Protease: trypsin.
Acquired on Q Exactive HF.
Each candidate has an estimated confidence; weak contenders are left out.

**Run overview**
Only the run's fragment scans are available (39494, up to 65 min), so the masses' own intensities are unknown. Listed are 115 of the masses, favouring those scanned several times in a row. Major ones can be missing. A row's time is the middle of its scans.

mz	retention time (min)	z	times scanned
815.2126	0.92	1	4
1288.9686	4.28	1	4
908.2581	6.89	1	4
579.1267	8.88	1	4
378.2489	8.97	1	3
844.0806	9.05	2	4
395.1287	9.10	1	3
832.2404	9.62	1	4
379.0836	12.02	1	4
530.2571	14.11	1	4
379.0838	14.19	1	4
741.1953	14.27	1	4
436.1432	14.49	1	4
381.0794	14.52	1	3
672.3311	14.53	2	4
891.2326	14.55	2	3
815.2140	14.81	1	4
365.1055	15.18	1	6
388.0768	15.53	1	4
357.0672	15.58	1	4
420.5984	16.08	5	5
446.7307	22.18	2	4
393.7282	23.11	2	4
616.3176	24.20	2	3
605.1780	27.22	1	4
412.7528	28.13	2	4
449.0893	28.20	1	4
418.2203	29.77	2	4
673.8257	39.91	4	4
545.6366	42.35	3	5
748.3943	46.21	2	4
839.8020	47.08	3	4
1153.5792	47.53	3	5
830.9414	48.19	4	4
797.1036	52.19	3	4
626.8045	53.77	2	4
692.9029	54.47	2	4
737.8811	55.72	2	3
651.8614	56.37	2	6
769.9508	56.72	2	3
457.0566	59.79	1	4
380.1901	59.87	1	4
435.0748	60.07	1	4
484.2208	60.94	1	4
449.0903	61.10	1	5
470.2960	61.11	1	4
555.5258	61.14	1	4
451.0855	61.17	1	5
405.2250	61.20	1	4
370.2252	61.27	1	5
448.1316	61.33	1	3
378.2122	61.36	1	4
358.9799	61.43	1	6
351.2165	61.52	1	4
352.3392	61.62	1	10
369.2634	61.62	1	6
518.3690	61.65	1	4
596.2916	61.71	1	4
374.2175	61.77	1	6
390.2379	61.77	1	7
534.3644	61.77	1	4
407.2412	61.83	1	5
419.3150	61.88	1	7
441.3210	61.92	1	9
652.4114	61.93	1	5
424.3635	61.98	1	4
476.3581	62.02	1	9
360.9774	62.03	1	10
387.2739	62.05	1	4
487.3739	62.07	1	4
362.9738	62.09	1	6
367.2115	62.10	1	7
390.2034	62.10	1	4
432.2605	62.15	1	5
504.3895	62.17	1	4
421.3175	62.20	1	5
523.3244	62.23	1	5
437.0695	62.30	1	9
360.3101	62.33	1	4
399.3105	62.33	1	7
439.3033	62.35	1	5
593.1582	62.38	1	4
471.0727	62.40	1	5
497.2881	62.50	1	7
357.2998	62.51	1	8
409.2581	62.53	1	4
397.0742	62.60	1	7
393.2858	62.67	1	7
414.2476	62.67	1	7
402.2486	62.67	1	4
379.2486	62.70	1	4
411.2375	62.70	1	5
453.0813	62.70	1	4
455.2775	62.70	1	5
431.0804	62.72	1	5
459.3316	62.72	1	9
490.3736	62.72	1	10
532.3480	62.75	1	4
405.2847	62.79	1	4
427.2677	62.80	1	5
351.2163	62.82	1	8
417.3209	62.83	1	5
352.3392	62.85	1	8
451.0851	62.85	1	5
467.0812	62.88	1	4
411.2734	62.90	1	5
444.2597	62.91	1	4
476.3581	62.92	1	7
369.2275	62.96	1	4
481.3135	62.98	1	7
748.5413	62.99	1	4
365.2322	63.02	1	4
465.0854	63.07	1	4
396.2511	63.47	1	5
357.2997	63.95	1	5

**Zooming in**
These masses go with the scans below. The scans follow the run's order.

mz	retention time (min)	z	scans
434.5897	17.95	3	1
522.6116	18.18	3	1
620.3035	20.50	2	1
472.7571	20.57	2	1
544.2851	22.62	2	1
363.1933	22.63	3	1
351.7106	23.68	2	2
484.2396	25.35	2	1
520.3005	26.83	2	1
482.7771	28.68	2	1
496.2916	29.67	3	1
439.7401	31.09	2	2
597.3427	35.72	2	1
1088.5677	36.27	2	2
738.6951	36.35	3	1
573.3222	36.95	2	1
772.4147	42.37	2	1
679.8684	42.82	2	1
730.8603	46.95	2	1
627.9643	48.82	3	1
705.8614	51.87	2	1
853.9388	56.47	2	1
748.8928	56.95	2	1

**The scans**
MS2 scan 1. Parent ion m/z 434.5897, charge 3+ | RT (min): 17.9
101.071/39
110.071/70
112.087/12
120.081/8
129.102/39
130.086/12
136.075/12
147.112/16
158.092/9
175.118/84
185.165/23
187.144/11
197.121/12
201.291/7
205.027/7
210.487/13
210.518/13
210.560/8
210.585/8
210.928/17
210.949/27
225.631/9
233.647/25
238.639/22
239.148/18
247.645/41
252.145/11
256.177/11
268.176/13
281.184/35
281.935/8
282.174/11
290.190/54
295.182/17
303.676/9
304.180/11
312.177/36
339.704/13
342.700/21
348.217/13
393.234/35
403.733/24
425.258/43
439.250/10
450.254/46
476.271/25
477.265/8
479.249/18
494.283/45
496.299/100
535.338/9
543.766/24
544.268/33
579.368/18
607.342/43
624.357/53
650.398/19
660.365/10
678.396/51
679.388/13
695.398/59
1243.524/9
Labelled peaks: 101.071 is Q immonium | 110.071 is H immonium | 112.087 is R-NH3 immonium | 120.081 is b2-NH3 2+ | 158.092 is y1-NH3 | 175.118 is y1 | 197.121 is b3 2+ | 238.639 is b4-H2O 2+ | 239.148 is b2-NH3 | 247.645 is b4 2+ | 256.177 is b2 | 295.182 is b5-H2O 2+ | 312.177 is y2 | 339.704 is b6 2+ | 393.234 is b3 | 403.733 is b7 2+ | 425.258 is y3 | 439.250 is b8 2+ | 476.271 is b4-H2O | 494.283 is b4 | 496.299 is y4 | 624.357 is y5 | 678.396 is b6 | 695.398 is y6
Leading candidate: VRHTLAQAIHR
Certainty: high, 99%

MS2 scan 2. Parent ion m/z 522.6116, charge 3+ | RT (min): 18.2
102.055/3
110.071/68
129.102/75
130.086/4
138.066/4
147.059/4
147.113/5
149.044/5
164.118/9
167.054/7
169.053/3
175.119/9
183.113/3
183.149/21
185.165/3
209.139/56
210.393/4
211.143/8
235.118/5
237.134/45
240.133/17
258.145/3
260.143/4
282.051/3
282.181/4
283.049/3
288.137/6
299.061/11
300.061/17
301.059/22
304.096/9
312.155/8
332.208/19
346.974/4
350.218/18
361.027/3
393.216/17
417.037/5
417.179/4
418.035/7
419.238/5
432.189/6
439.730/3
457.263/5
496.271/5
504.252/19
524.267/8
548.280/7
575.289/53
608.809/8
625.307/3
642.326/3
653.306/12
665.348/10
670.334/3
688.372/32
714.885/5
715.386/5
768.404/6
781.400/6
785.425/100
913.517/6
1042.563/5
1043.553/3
Labelled peaks: 102.055 is E immonium | 110.071 is H immonium | 175.119 is y1 | 183.149 is int. PL-CO | 209.139 is a2 | 211.143 is int. PL | 237.134 is b2 | 240.133 is int. EK-H2O | 258.145 is int. EK | 260.143 is int. IC[+71.0371]-CO | 282.181 is int. PLA | 288.137 is int. IC[+71.0371] | 304.096 is int. C[+71.0371]E | 332.208 is b3-H2O | 350.218 is b3 | 393.216 is y7 2+ | 417.179 is int. IC[+71.0371]E | 432.189 is int. C[+71.0371]EK | 439.730 is b7 2+ | 457.263 is y8 2+ | 496.271 is b8 2+ | 504.252 is y4 | 524.267 is b4 | 575.289 is y5 | 608.809 is y10 2+ | 625.307 is a5 | 653.306 is b5 | 665.348 is y11 2+ | 688.372 is y6 | 714.885 is y12 2+ | 715.386 is y12 2+ 13C | 768.404 is y7-NH3 | 781.400 is b6 | 785.425 is y7 | 913.517 is y8 | 1042.563 is y9
Leading candidate: HVIC[+71.0371]EKPLASNQR
Certainty: fairly high, 90%

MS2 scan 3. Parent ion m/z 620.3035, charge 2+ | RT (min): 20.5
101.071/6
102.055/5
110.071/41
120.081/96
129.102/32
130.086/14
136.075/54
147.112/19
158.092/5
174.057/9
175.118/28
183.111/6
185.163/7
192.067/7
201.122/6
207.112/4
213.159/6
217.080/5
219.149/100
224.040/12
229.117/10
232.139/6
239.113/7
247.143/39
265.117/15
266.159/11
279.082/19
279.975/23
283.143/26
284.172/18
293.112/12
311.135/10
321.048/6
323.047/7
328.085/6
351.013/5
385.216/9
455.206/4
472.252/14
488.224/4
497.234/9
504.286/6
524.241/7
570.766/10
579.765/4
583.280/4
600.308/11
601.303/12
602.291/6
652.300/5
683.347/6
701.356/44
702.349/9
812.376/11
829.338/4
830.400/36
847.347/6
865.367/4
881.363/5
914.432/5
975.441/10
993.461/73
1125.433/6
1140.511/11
Labelled peaks: 101.071 is Q immonium | 102.055 is E immonium | 110.071 is H immonium | 120.081 is F immonium | 129.102 is y1-H2O | 130.086 is y1-NH3 | 136.075 is Y immonium | 147.112 is y1 | 219.149 is a2 | 239.113 is int. TH | 247.143 is b2 | 265.117 is int. YE-CO | 266.159 is y2-H2O | 283.143 is int. FY-CO | 284.172 is y2 | 293.112 is int. YE | 311.135 is int. FY | 385.216 is y3 | 472.252 is y4 | 488.224 is y8-H2O 2+ | 497.234 is y8 2+ | 570.766 is y9 2+ | 583.280 is y5-NH3 | 600.308 is y5 | 683.347 is y6-H2O | 701.356 is y6 | 812.376 is y7-H2O | 830.400 is y7 | 975.441 is y8-H2O | 993.461 is y8 | 1140.511 is y9
Leading candidate: VFYETQSTHK
Certainty: high, 99%

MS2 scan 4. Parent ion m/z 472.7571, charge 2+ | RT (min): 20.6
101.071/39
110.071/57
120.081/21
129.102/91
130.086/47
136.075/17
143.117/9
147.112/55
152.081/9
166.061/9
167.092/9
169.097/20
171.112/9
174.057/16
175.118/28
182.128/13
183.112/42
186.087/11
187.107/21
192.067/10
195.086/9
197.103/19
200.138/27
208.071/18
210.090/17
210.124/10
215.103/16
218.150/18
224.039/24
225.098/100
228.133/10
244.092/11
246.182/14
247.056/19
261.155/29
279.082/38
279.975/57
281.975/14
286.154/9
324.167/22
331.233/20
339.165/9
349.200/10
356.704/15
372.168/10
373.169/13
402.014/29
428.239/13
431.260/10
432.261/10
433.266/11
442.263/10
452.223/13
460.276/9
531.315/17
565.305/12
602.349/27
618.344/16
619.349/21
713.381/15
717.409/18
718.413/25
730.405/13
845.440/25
Labelled peaks: 101.071 is Q immonium | 129.102 is y1-H2O | 130.086 is y1-NH3 | 147.112 is y1 | 187.107 is a2 | 200.138 is y2-H2O | 215.103 is b2 | 218.150 is y2 | 331.233 is y3 | 356.704 is y7-H2O 2+ | 442.263 is y4-H2O | 460.276 is y4 | 531.315 is y5 | 602.349 is y6 | 713.381 is y7-NH3 | 730.405 is y7 | 845.440 is y8
Leading candidate: VDQAAELAK
Certainty: high, 99%

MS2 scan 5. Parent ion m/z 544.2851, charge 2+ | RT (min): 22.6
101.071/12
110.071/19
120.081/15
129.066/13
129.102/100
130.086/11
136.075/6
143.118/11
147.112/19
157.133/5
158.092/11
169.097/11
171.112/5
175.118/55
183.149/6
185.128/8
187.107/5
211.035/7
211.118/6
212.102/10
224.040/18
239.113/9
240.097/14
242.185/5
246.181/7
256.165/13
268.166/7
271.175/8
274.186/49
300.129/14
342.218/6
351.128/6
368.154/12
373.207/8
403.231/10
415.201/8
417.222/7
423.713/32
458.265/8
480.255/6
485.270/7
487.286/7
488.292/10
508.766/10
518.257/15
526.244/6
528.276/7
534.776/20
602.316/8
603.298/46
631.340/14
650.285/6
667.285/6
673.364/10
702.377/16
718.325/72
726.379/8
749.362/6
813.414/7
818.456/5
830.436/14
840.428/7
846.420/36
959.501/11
Labelled peaks: 101.071 is a2 | 129.066 is b2 | 158.092 is y1-NH3 | 175.118 is y1 | 415.201 is y6-NH3 2+ | 417.222 is y3 | 423.713 is y6 2+ | 480.255 is y7 2+ | 485.270 is b5 | 508.766 is y8 2+ | 603.298 is y4 | 718.325 is y5 | 846.420 is y6 | 959.501 is y7
Leading candidate: AGIKDWQNR
Certainty: high, 99%

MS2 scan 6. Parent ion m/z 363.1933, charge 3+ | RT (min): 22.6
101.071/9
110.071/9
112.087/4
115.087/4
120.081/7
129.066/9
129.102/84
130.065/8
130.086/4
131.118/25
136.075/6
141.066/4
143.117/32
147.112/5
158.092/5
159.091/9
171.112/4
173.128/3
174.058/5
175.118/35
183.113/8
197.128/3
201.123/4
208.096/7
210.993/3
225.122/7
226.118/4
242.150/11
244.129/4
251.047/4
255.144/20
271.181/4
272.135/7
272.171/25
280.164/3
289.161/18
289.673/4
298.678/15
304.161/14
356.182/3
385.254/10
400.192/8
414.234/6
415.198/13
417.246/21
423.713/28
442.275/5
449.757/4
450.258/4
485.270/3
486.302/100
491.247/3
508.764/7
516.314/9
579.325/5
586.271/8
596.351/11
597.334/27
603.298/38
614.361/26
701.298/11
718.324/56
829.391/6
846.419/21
The same neutral mass as scan 5, at another charge and at about the same time. The peaks in common include scan 5's b2, b5, y1, y4, y5, y6, y6 2+ and y8 2+.
Labelled peaks: 101.071 is a2 | 112.087 is R-NH3 immonium | 129.066 is b2 | 158.092 is y1-NH3 | 159.091 is W immonium | 175.118 is y1 | 242.150 is b3 | 272.135 is y2-NH3 | 289.161 is y2 | 400.192 is y3-NH3 | 414.234 is int. GIKD | 415.198 is y6-NH3 2+ | 423.713 is y6 2+ | 485.270 is b5 | 508.764 is y8 2+ | 586.271 is y4-NH3 | 603.298 is y4 | 701.298 is y5-NH3 | 718.324 is y5 | 829.391 is y6-NH3 | 846.419 is y6
Leading candidate: AGIKDWQNR
Certainty: high, 99%

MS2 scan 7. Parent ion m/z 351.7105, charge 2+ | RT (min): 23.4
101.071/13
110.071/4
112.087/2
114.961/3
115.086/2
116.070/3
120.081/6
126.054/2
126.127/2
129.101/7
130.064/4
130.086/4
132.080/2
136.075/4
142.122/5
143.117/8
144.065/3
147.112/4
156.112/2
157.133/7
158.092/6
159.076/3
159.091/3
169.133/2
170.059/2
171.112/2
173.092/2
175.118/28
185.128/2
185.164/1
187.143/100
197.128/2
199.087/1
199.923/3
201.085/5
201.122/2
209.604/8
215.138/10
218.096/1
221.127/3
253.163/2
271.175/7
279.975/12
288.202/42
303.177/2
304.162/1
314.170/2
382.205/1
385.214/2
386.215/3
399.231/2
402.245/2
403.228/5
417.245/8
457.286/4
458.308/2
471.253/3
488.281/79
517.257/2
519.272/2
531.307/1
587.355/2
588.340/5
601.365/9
Labelled peaks: nothing assigned
Leading candidate: unassigned

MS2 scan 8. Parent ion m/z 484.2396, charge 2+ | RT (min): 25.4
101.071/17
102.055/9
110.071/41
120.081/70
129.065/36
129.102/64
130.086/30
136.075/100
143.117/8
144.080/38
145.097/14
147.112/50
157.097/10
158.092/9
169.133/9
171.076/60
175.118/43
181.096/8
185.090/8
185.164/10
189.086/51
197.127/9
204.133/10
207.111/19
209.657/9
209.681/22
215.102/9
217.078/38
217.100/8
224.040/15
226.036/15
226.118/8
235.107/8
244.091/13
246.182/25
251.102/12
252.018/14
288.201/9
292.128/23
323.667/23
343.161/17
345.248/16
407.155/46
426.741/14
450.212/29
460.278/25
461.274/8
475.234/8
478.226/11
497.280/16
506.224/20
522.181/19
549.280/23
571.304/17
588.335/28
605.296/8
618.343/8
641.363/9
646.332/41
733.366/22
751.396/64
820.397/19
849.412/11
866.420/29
Labelled peaks: 101.071 is Q immonium | 129.102 is y1-H2O | 130.086 is y1-NH3 | 136.075 is Y immonium | 147.112 is y1 | 189.086 is a2 | 217.078 is b2 | 246.182 is y2 | 343.161 is int. QDV | 345.248 is y3 | 407.155 is int. DYQ | 460.278 is y4 | 475.234 is p-H2O 2+ | 506.224 is int. YQDV | 522.181 is int. DYQD | 571.304 is y5-NH3 | 588.335 is y5 | 751.396 is y6 | 849.412 is y7-NH3 | 866.420 is y7
Leading candidate: TDYQDVVK
Certainty: high, 99%

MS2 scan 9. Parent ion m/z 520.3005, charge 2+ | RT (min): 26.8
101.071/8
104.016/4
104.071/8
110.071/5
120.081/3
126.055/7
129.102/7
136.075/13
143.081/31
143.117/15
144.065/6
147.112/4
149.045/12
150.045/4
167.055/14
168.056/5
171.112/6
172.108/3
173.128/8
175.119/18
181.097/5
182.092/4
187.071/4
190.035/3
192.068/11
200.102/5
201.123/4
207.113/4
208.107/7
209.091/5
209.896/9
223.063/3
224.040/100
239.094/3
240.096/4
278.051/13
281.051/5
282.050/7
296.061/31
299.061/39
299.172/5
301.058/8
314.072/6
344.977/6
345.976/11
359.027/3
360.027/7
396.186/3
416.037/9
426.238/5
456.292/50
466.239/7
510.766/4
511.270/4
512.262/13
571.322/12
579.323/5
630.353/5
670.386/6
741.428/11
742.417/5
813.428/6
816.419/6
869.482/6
Labelled peaks: 101.071 is Q immonium | 143.117 is a2 | 171.112 is b2 | 175.119 is y1 | 299.172 is b3 | 426.238 is y8-H2O 2+ | 456.292 is y4 | 571.322 is y5 | 670.386 is y6 | 741.428 is y7 | 869.482 is y8
Leading candidate: AVQAVDPALR
Certainty: high, 99%

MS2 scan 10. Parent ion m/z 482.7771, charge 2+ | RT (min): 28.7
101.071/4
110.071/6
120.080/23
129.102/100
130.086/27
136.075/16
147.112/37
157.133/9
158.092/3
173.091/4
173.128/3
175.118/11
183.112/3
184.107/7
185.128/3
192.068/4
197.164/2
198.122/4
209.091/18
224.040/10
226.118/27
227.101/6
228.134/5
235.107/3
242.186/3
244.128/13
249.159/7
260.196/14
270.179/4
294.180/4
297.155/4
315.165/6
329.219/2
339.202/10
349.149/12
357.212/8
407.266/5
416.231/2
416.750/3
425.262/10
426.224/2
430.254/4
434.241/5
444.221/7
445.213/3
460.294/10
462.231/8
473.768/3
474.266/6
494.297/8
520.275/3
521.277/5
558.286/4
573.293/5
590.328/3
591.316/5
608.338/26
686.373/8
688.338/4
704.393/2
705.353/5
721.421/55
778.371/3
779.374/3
Labelled peaks: 120.080 is F immonium | 129.102 is y1-H2O | 130.086 is y1-NH3 | 147.112 is y1 | 226.118 is b2-H2O | 227.101 is b2-NH3 | 228.134 is int. LN | 235.107 is int. SF | 242.186 is y2-H2O | 244.128 is b2 | 260.196 is y2 | 297.155 is int. LNS-H2O | 315.165 is int. LNS | 329.219 is a3 | 339.202 is b3-H2O | 349.149 is int. NSF | 357.212 is b3 | 407.266 is y3 | 416.750 is y7-NH3 2+ | 425.262 is y7 2+ | 462.231 is int. LNSF | 473.768 is p-H2O 2+ | 474.266 is p-NH3 2+ | 494.297 is y4 | 558.286 is b5 | 590.328 is y5-H2O | 591.316 is y5-NH3 | 608.338 is y5 | 704.393 is y6-NH3 | 705.353 is b6 | 721.421 is y6
Leading candidate: DKLNSFIK
Certainty: high, 99%

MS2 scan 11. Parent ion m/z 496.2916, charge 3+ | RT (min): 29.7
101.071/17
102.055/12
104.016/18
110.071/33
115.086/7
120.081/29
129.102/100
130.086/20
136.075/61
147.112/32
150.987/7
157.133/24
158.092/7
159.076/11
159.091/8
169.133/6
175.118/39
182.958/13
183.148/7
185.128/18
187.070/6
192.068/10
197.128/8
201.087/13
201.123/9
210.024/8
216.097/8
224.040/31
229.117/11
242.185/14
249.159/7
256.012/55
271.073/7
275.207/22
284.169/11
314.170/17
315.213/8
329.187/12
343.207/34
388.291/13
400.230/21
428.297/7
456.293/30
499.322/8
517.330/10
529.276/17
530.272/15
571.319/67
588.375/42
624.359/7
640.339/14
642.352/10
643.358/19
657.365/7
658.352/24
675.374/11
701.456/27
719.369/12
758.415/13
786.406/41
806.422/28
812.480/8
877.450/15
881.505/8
Labelled peaks: 101.071 is Q immonium | 102.055 is E immonium | 129.102 is y1-H2O | 130.086 is y1-NH3 | 147.112 is y1 | 275.207 is y2 | 314.170 is int. LAE | 315.213 is a3 | 343.207 is b3 | 388.291 is y3 | 428.297 is a4 | 456.293 is b4 | 499.322 is y4-H2O | 517.330 is y4 | 571.319 is b5 | 588.375 is y5 | 640.339 is b6-H2O | 657.365 is y12-NH3 2+ | 658.352 is b6 | 701.456 is y6 | 758.415 is a7 | 786.406 is b7 | 812.480 is y7-NH3
Leading candidate: RSVLDSQLAEIKK
Certainty: high, 99%

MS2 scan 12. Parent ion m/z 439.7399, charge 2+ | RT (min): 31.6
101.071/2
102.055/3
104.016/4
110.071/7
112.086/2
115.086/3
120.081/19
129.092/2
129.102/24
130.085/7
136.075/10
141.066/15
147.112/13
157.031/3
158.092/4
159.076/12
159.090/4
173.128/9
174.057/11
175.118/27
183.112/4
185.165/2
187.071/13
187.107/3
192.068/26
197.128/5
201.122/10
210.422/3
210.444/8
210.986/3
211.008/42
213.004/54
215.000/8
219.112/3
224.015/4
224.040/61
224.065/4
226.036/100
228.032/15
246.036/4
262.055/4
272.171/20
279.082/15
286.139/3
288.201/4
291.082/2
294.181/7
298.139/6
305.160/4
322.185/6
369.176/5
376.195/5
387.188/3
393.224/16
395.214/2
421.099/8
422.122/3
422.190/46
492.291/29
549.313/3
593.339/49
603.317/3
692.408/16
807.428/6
Labelled peaks: 112.086 is R-NH3 immonium | 120.081 is F immonium | 158.092 is y1-NH3 | 159.076 is a2 | 175.118 is y1 | 187.071 is b2 | 286.139 is b3 | 305.160 is y2-NH3 | 322.185 is y2 | 369.176 is b4-H2O | 376.195 is y3-NH3 | 387.188 is b4 | 393.224 is y3 | 395.214 is y7-H2O 2+ | 492.291 is y4 | 593.339 is y5 | 692.408 is y6 | 807.428 is y7
Leading candidate: ADVTVAFR
Certainty: high, 99%

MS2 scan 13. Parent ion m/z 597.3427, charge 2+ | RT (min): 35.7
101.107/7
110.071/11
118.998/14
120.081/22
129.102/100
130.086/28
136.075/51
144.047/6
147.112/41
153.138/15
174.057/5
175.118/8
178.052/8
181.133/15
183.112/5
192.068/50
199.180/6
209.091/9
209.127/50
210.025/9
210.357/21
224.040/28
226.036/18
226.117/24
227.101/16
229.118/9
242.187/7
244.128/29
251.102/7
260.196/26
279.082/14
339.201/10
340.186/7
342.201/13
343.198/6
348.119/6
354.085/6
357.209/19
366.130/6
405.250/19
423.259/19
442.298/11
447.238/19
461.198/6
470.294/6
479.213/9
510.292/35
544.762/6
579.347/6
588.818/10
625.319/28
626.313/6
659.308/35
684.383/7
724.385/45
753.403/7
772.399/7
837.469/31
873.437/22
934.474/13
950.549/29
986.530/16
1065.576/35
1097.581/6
Labelled peaks: 101.107 is a1 | 129.102 is y1-H2O | 130.086 is y1-NH3 | 136.075 is Y immonium | 147.112 is y1 | 226.117 is b2-H2O | 227.101 is b2-NH3 | 229.118 is int. DL | 242.187 is y2-H2O | 244.128 is b2 | 251.102 is int. SY | 260.196 is y2 | 339.201 is b3-H2O | 340.186 is b3-NH3 | 342.201 is int. DLI | 348.119 is int. DSY-H2O | 357.209 is b3 | 366.130 is int. DSY | 405.250 is y3-H2O | 423.259 is y3 | 442.298 is a4 | 470.294 is b4 | 479.213 is int. DSYL | 510.292 is y4 | 625.319 is y5 | 684.383 is b6 | 724.385 is y6 | 753.403 is b7-H2O | 837.469 is y7 | 934.474 is b8 | 950.549 is y8 | 1065.576 is y9
Leading candidate: KDLIVDSYLK
Certainty: high, 99%

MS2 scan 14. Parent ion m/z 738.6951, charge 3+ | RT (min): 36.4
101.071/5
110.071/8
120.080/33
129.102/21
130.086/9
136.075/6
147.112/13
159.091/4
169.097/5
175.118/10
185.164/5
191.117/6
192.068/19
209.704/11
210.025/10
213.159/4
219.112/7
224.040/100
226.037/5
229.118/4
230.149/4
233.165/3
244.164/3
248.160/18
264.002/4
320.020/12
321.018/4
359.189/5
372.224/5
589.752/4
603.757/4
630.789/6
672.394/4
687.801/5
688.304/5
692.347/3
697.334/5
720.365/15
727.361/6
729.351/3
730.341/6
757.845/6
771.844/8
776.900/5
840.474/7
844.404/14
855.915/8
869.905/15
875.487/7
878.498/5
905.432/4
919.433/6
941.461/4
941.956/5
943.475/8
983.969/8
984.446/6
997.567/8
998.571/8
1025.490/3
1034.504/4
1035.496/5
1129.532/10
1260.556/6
Labelled peaks: nothing assigned
Leading candidate: unknown

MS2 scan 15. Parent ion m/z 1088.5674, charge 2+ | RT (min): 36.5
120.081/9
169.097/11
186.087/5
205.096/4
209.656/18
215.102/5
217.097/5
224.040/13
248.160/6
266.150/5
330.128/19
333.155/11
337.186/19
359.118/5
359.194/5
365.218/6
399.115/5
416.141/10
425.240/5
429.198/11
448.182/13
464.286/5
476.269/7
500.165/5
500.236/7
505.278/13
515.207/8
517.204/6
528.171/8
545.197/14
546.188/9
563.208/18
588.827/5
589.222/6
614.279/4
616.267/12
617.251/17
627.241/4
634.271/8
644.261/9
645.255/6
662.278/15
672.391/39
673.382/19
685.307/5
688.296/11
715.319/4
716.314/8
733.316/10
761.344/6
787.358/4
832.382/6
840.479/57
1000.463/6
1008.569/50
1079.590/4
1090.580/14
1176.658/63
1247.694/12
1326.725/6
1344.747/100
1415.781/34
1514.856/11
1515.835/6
Labelled peaks: 120.081 is F immonium | 169.097 is int. AP | 186.087 is int. GQ | 205.096 is b2 | 215.102 is int. DV | 248.160 is y2 | 266.150 is int. PAP | 330.128 is int. DDV | 333.155 is b3 | 337.186 is int. APAP | 359.118 is int. QDD | 359.194 is y3-H2O | 365.218 is int. PAPV | 416.141 is int. GQDD | 425.240 is int. PVVE | 429.198 is int. DDVV | 448.182 is b4 | 464.286 is int. PAPVV | 476.269 is y4 | 505.278 is int. PAPAPA | 545.197 is b5-H2O | 563.208 is b5 | 588.827 is y12 2+ | 644.261 is b6-H2O | 645.255 is b6-NH3 | 662.278 is b6 | 672.391 is y6 | 761.344 is b7 | 832.382 is b8 | 840.479 is y8 | 1000.463 is b10 | 1008.569 is y10 | 1176.658 is y12 | 1247.694 is y13 | 1326.725 is y14-H2O | 1344.747 is y14 | 1415.781 is y15 | 1514.856 is y16
Leading candidate: FGQDDVVAPAPAPAPAPVVETK
Certainty: high, 99%

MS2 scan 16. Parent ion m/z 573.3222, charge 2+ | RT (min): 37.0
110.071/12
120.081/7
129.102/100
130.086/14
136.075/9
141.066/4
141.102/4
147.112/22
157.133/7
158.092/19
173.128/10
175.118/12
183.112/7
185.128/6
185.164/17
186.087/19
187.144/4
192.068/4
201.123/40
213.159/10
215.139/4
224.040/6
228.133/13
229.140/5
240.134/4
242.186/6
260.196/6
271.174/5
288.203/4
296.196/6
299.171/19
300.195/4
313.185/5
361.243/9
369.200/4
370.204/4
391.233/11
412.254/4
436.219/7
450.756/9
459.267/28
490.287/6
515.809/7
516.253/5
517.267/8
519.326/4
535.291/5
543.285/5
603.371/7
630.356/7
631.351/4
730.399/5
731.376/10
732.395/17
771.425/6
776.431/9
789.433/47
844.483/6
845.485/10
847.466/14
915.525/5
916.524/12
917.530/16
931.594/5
Labelled peaks: 129.102 is y1-H2O | 130.086 is y1-NH3 | 147.112 is y1 | 158.092 is a2 | 186.087 is b2 | 271.174 is a3 | 299.171 is b3 | 313.185 is int. AIAG | 370.204 is b4 | 436.219 is y4 | 535.291 is y5 | 630.356 is y6-H2O | 631.351 is y6-NH3 | 776.431 is y8 | 847.466 is y9
Leading candidate: NAIAGAIVMASK
Certainty: fairly high, 90%
Looks chimeric with: DLKGEIETLK (2+), giving 260.196 is y2 | 361.243 is y3 | 490.287 is y4 | 603.371 is y5 | 789.433 is y7 | 917.530 is y8

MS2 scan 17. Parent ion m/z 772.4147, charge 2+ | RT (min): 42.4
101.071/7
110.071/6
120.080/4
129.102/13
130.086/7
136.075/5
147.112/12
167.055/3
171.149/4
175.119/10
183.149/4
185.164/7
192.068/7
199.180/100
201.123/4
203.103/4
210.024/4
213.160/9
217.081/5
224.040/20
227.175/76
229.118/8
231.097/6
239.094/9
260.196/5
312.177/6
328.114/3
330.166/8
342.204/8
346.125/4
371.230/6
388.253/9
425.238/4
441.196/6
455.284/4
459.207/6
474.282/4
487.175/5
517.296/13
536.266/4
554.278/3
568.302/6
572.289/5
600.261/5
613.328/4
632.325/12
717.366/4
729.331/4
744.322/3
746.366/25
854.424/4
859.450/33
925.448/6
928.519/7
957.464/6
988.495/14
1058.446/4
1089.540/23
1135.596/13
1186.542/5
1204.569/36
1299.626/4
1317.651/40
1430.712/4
Labelled peaks: 101.071 is Q immonium | 129.102 is y1-H2O | 130.086 is y1-NH3 | 147.112 is y1 | 199.180 is a2 | 201.123 is int. LD-CO | 203.103 is int. TE-CO | 217.081 is int. DT | 227.175 is b2 | 229.118 is int. LD | 231.097 is int. TE | 260.196 is y2 | 328.114 is int. DTE-H2O | 330.166 is int. LDT | 342.204 is int. LLD | 346.125 is int. DTE | 371.230 is y3-NH3 | 388.253 is y3 | 455.284 is b4 | 459.207 is int. LDTE | 487.175 is int. NDEQ | 517.296 is y4 | 536.266 is y9-H2O 2+ | 632.325 is y5 | 746.366 is y6 | 859.450 is y7 | 988.495 is y8 | 1089.540 is y9 | 1204.569 is y10 | 1317.651 is y11
Leading candidate: ILLDTELNDEQLK
Certainty: high, 99%

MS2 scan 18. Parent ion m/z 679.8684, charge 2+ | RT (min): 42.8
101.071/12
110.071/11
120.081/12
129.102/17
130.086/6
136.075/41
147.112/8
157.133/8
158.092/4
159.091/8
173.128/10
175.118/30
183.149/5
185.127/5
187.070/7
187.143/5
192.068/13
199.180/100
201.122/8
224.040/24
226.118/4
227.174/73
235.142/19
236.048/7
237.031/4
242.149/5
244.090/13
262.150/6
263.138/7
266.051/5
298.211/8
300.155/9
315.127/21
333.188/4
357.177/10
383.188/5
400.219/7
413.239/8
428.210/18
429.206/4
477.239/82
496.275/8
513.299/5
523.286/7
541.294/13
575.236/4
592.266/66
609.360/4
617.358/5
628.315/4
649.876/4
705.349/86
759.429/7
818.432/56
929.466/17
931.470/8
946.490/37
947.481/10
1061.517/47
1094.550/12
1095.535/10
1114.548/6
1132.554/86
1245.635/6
Labelled peaks: 101.071 is Q immonium | 157.133 is int. LA-CO | 158.092 is y1-NH3 | 175.118 is y1 | 185.127 is int. LA | 187.070 is int. AD | 199.180 is a2 | 227.174 is b2 | 242.149 is int. QL | 244.090 is int. DQ | 262.150 is y2 | 298.211 is b3 | 300.155 is int. LAD | 315.127 is int. ADQ | 333.188 is y3 | 357.177 is int. DQL | 413.239 is b4 | 428.210 is int. LADQ | 477.239 is y5 | 513.299 is a5 | 523.286 is b5-H2O | 541.294 is b5 | 575.236 is y6-NH3 | 592.266 is y6 | 705.349 is y7 | 818.432 is y8 | 929.466 is y9-NH3 | 946.490 is y9 | 1061.517 is y10 | 1114.548 is y11-H2O | 1132.554 is y11 | 1245.635 is y12
Leading candidate: LLADQLLDGSASR
Certainty: high, 99%

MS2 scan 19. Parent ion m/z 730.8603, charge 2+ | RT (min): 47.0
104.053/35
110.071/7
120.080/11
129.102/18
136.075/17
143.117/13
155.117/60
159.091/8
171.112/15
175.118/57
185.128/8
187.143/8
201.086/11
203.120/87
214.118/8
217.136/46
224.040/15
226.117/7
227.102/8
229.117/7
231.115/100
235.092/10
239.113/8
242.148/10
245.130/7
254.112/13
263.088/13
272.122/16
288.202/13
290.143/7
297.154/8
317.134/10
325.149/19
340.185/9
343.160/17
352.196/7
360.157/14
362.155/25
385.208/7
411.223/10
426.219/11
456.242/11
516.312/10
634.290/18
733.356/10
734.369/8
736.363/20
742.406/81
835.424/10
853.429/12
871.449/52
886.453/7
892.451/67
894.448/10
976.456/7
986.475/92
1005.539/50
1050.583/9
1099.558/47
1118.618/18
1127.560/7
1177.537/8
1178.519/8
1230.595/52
Labelled peaks: 104.053 is M immonium | 175.118 is y1 | 203.120 is a2 | 217.136 is int. MI-CO | 227.102 is int. EP | 229.117 is int. ID | 231.115 is b2 | 235.092 is int. MM-CO | 245.130 is int. MI | 263.088 is int. MM | 290.143 is y2 | 340.185 is int. PEL | 360.157 is int. MID | 362.155 is b3 | 516.312 is y4 | 742.406 is y6 | 871.449 is y7 | 986.475 is y8 | 1099.558 is y9 | 1230.595 is y10
Leading candidate: VMMIDEPELLDR
Certainty: high, 99%
Looks chimeric with: EAAALLGVSEMTIR (2+), giving 201.086 is b2 | 272.122 is b3 | 288.202 is y2 | 343.160 is b4 | 456.242 is b5 | 736.363 is y6 | 892.451 is y8 | 1005.539 is y9 | 1118.618 is y10

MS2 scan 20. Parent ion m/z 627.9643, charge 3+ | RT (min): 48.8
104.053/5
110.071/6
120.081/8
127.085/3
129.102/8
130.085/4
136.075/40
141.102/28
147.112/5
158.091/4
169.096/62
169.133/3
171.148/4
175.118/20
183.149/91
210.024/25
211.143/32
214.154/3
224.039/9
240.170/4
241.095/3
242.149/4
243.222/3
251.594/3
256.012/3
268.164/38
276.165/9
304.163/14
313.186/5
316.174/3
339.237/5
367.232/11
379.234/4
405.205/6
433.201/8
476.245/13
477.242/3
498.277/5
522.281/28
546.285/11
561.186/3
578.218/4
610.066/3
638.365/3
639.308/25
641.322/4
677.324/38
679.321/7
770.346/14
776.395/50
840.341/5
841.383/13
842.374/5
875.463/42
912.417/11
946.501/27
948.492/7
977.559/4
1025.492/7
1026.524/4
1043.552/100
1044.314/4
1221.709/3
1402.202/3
Labelled peaks: 104.053 is M immonium | 136.075 is Y immonium | 158.091 is y1-NH3 | 175.118 is y1 | 276.165 is y2 | 405.205 is y3 | 476.245 is y4 | 639.308 is y5 | 770.346 is y6 | 841.383 is y7 | 912.417 is y8 | 1025.492 is y9
Leading candidate: YDANQVYLAAMYAETR picked at isotope +3
Certainty: high, 98%

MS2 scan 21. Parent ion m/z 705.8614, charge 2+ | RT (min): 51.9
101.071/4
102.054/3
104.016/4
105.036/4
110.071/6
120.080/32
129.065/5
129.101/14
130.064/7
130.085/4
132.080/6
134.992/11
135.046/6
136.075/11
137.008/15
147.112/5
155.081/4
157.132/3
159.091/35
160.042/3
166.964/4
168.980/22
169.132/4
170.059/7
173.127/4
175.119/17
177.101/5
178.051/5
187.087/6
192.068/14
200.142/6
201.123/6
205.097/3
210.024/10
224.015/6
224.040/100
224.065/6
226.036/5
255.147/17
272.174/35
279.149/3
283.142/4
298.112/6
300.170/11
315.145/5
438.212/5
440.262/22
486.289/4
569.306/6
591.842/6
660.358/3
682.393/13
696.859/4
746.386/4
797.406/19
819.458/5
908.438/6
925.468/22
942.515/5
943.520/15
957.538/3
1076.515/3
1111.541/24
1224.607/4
Labelled peaks: 101.071 is Q immonium | 102.054 is E immonium | 159.091 is W immonium | 175.119 is y1 | 255.147 is y2-NH3 | 272.174 is y2 | 300.170 is b2 | 440.262 is y4 | 569.306 is y5 | 682.393 is y6 | 696.859 is p-H2O 2+ | 797.406 is y7 | 908.438 is y8-NH3 | 925.468 is y8 | 1111.541 is y9
Leading candidate: WLWQDIEPAPR
Certainty: high, 99%

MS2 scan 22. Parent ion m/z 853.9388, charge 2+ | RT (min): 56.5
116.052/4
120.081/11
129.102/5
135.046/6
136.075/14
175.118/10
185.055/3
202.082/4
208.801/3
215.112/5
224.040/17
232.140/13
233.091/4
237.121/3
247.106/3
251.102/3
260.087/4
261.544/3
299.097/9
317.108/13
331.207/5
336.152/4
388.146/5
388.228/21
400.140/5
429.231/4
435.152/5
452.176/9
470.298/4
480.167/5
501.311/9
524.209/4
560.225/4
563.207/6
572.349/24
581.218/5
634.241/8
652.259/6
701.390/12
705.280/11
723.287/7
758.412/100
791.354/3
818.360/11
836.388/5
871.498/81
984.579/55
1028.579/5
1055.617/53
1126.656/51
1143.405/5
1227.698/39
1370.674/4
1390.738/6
Labelled peaks: 136.075 is Y immonium | 175.118 is y1 | 202.082 is b3 | 215.112 is y2-NH3 | 232.140 is y2 | 260.087 is int. GSD | 299.097 is b4-H2O | 317.108 is b4 | 331.207 is y3 | 336.152 is int. YTA | 388.228 is y4 | 452.176 is a5 | 480.167 is b5 | 501.311 is y5 | 563.207 is b6-H2O | 572.349 is y6 | 581.218 is b6 | 634.241 is b7-H2O | 652.259 is b7 | 701.390 is y7 | 705.280 is b8-H2O | 723.287 is b8 | 758.412 is y8 | 818.360 is b9-H2O | 871.498 is y9 | 984.579 is y10 | 1055.617 is y11 | 1126.656 is y12 | 1227.698 is y13
Leading candidate: GGSDYTAALLGEALGVGR
Certainty: high, 99%

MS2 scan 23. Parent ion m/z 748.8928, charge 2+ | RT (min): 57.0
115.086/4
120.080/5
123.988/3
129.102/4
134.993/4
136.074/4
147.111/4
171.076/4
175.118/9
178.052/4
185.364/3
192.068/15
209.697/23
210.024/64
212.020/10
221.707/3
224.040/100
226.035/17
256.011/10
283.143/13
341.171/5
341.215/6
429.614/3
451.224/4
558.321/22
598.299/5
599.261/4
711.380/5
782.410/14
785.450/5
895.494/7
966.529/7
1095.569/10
Labelled peaks: 115.086 is a2 | 120.080 is F immonium | 175.118 is y1 | 451.224 is y3 | 598.299 is y4 | 711.380 is y5 | 782.410 is y6 | 895.494 is y7 | 966.529 is y8 | 1095.569 is y9
Leading candidate: AATSAEAIALFFER
Certainty: high, 99%

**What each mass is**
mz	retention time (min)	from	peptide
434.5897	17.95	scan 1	VRHTLAQAIHR
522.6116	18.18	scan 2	HVIC[+71.0371]EKPLASNQR
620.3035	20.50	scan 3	VFYETQSTHK
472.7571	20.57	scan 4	VDQAAELAK
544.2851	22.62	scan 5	AGIKDWQNR
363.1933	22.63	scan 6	AGIKDWQNR
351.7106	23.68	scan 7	no label
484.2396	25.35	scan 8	TDYQDVVK
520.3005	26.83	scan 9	AVQAVDPALR
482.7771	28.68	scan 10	DKLNSFIK
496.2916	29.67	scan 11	RSVLDSQLAEIKK
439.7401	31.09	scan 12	ADVTVAFR
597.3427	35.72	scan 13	KDLIVDSYLK
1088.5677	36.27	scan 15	FGQDDVVAPAPAPAPAPVVETK
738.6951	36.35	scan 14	no label
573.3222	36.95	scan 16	NAIAGAIVMASK
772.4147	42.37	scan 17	ILLDTELNDEQLK
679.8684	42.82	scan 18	LLADQLLDGSASR
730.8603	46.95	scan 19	VMMIDEPELLDR
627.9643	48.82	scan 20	YDANQVYLAAMYAETR picked at isotope +3
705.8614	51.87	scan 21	WLWQDIEPAPR
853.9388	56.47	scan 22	GGSDYTAALLGEALGVGR
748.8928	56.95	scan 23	AATSAEAIALFFER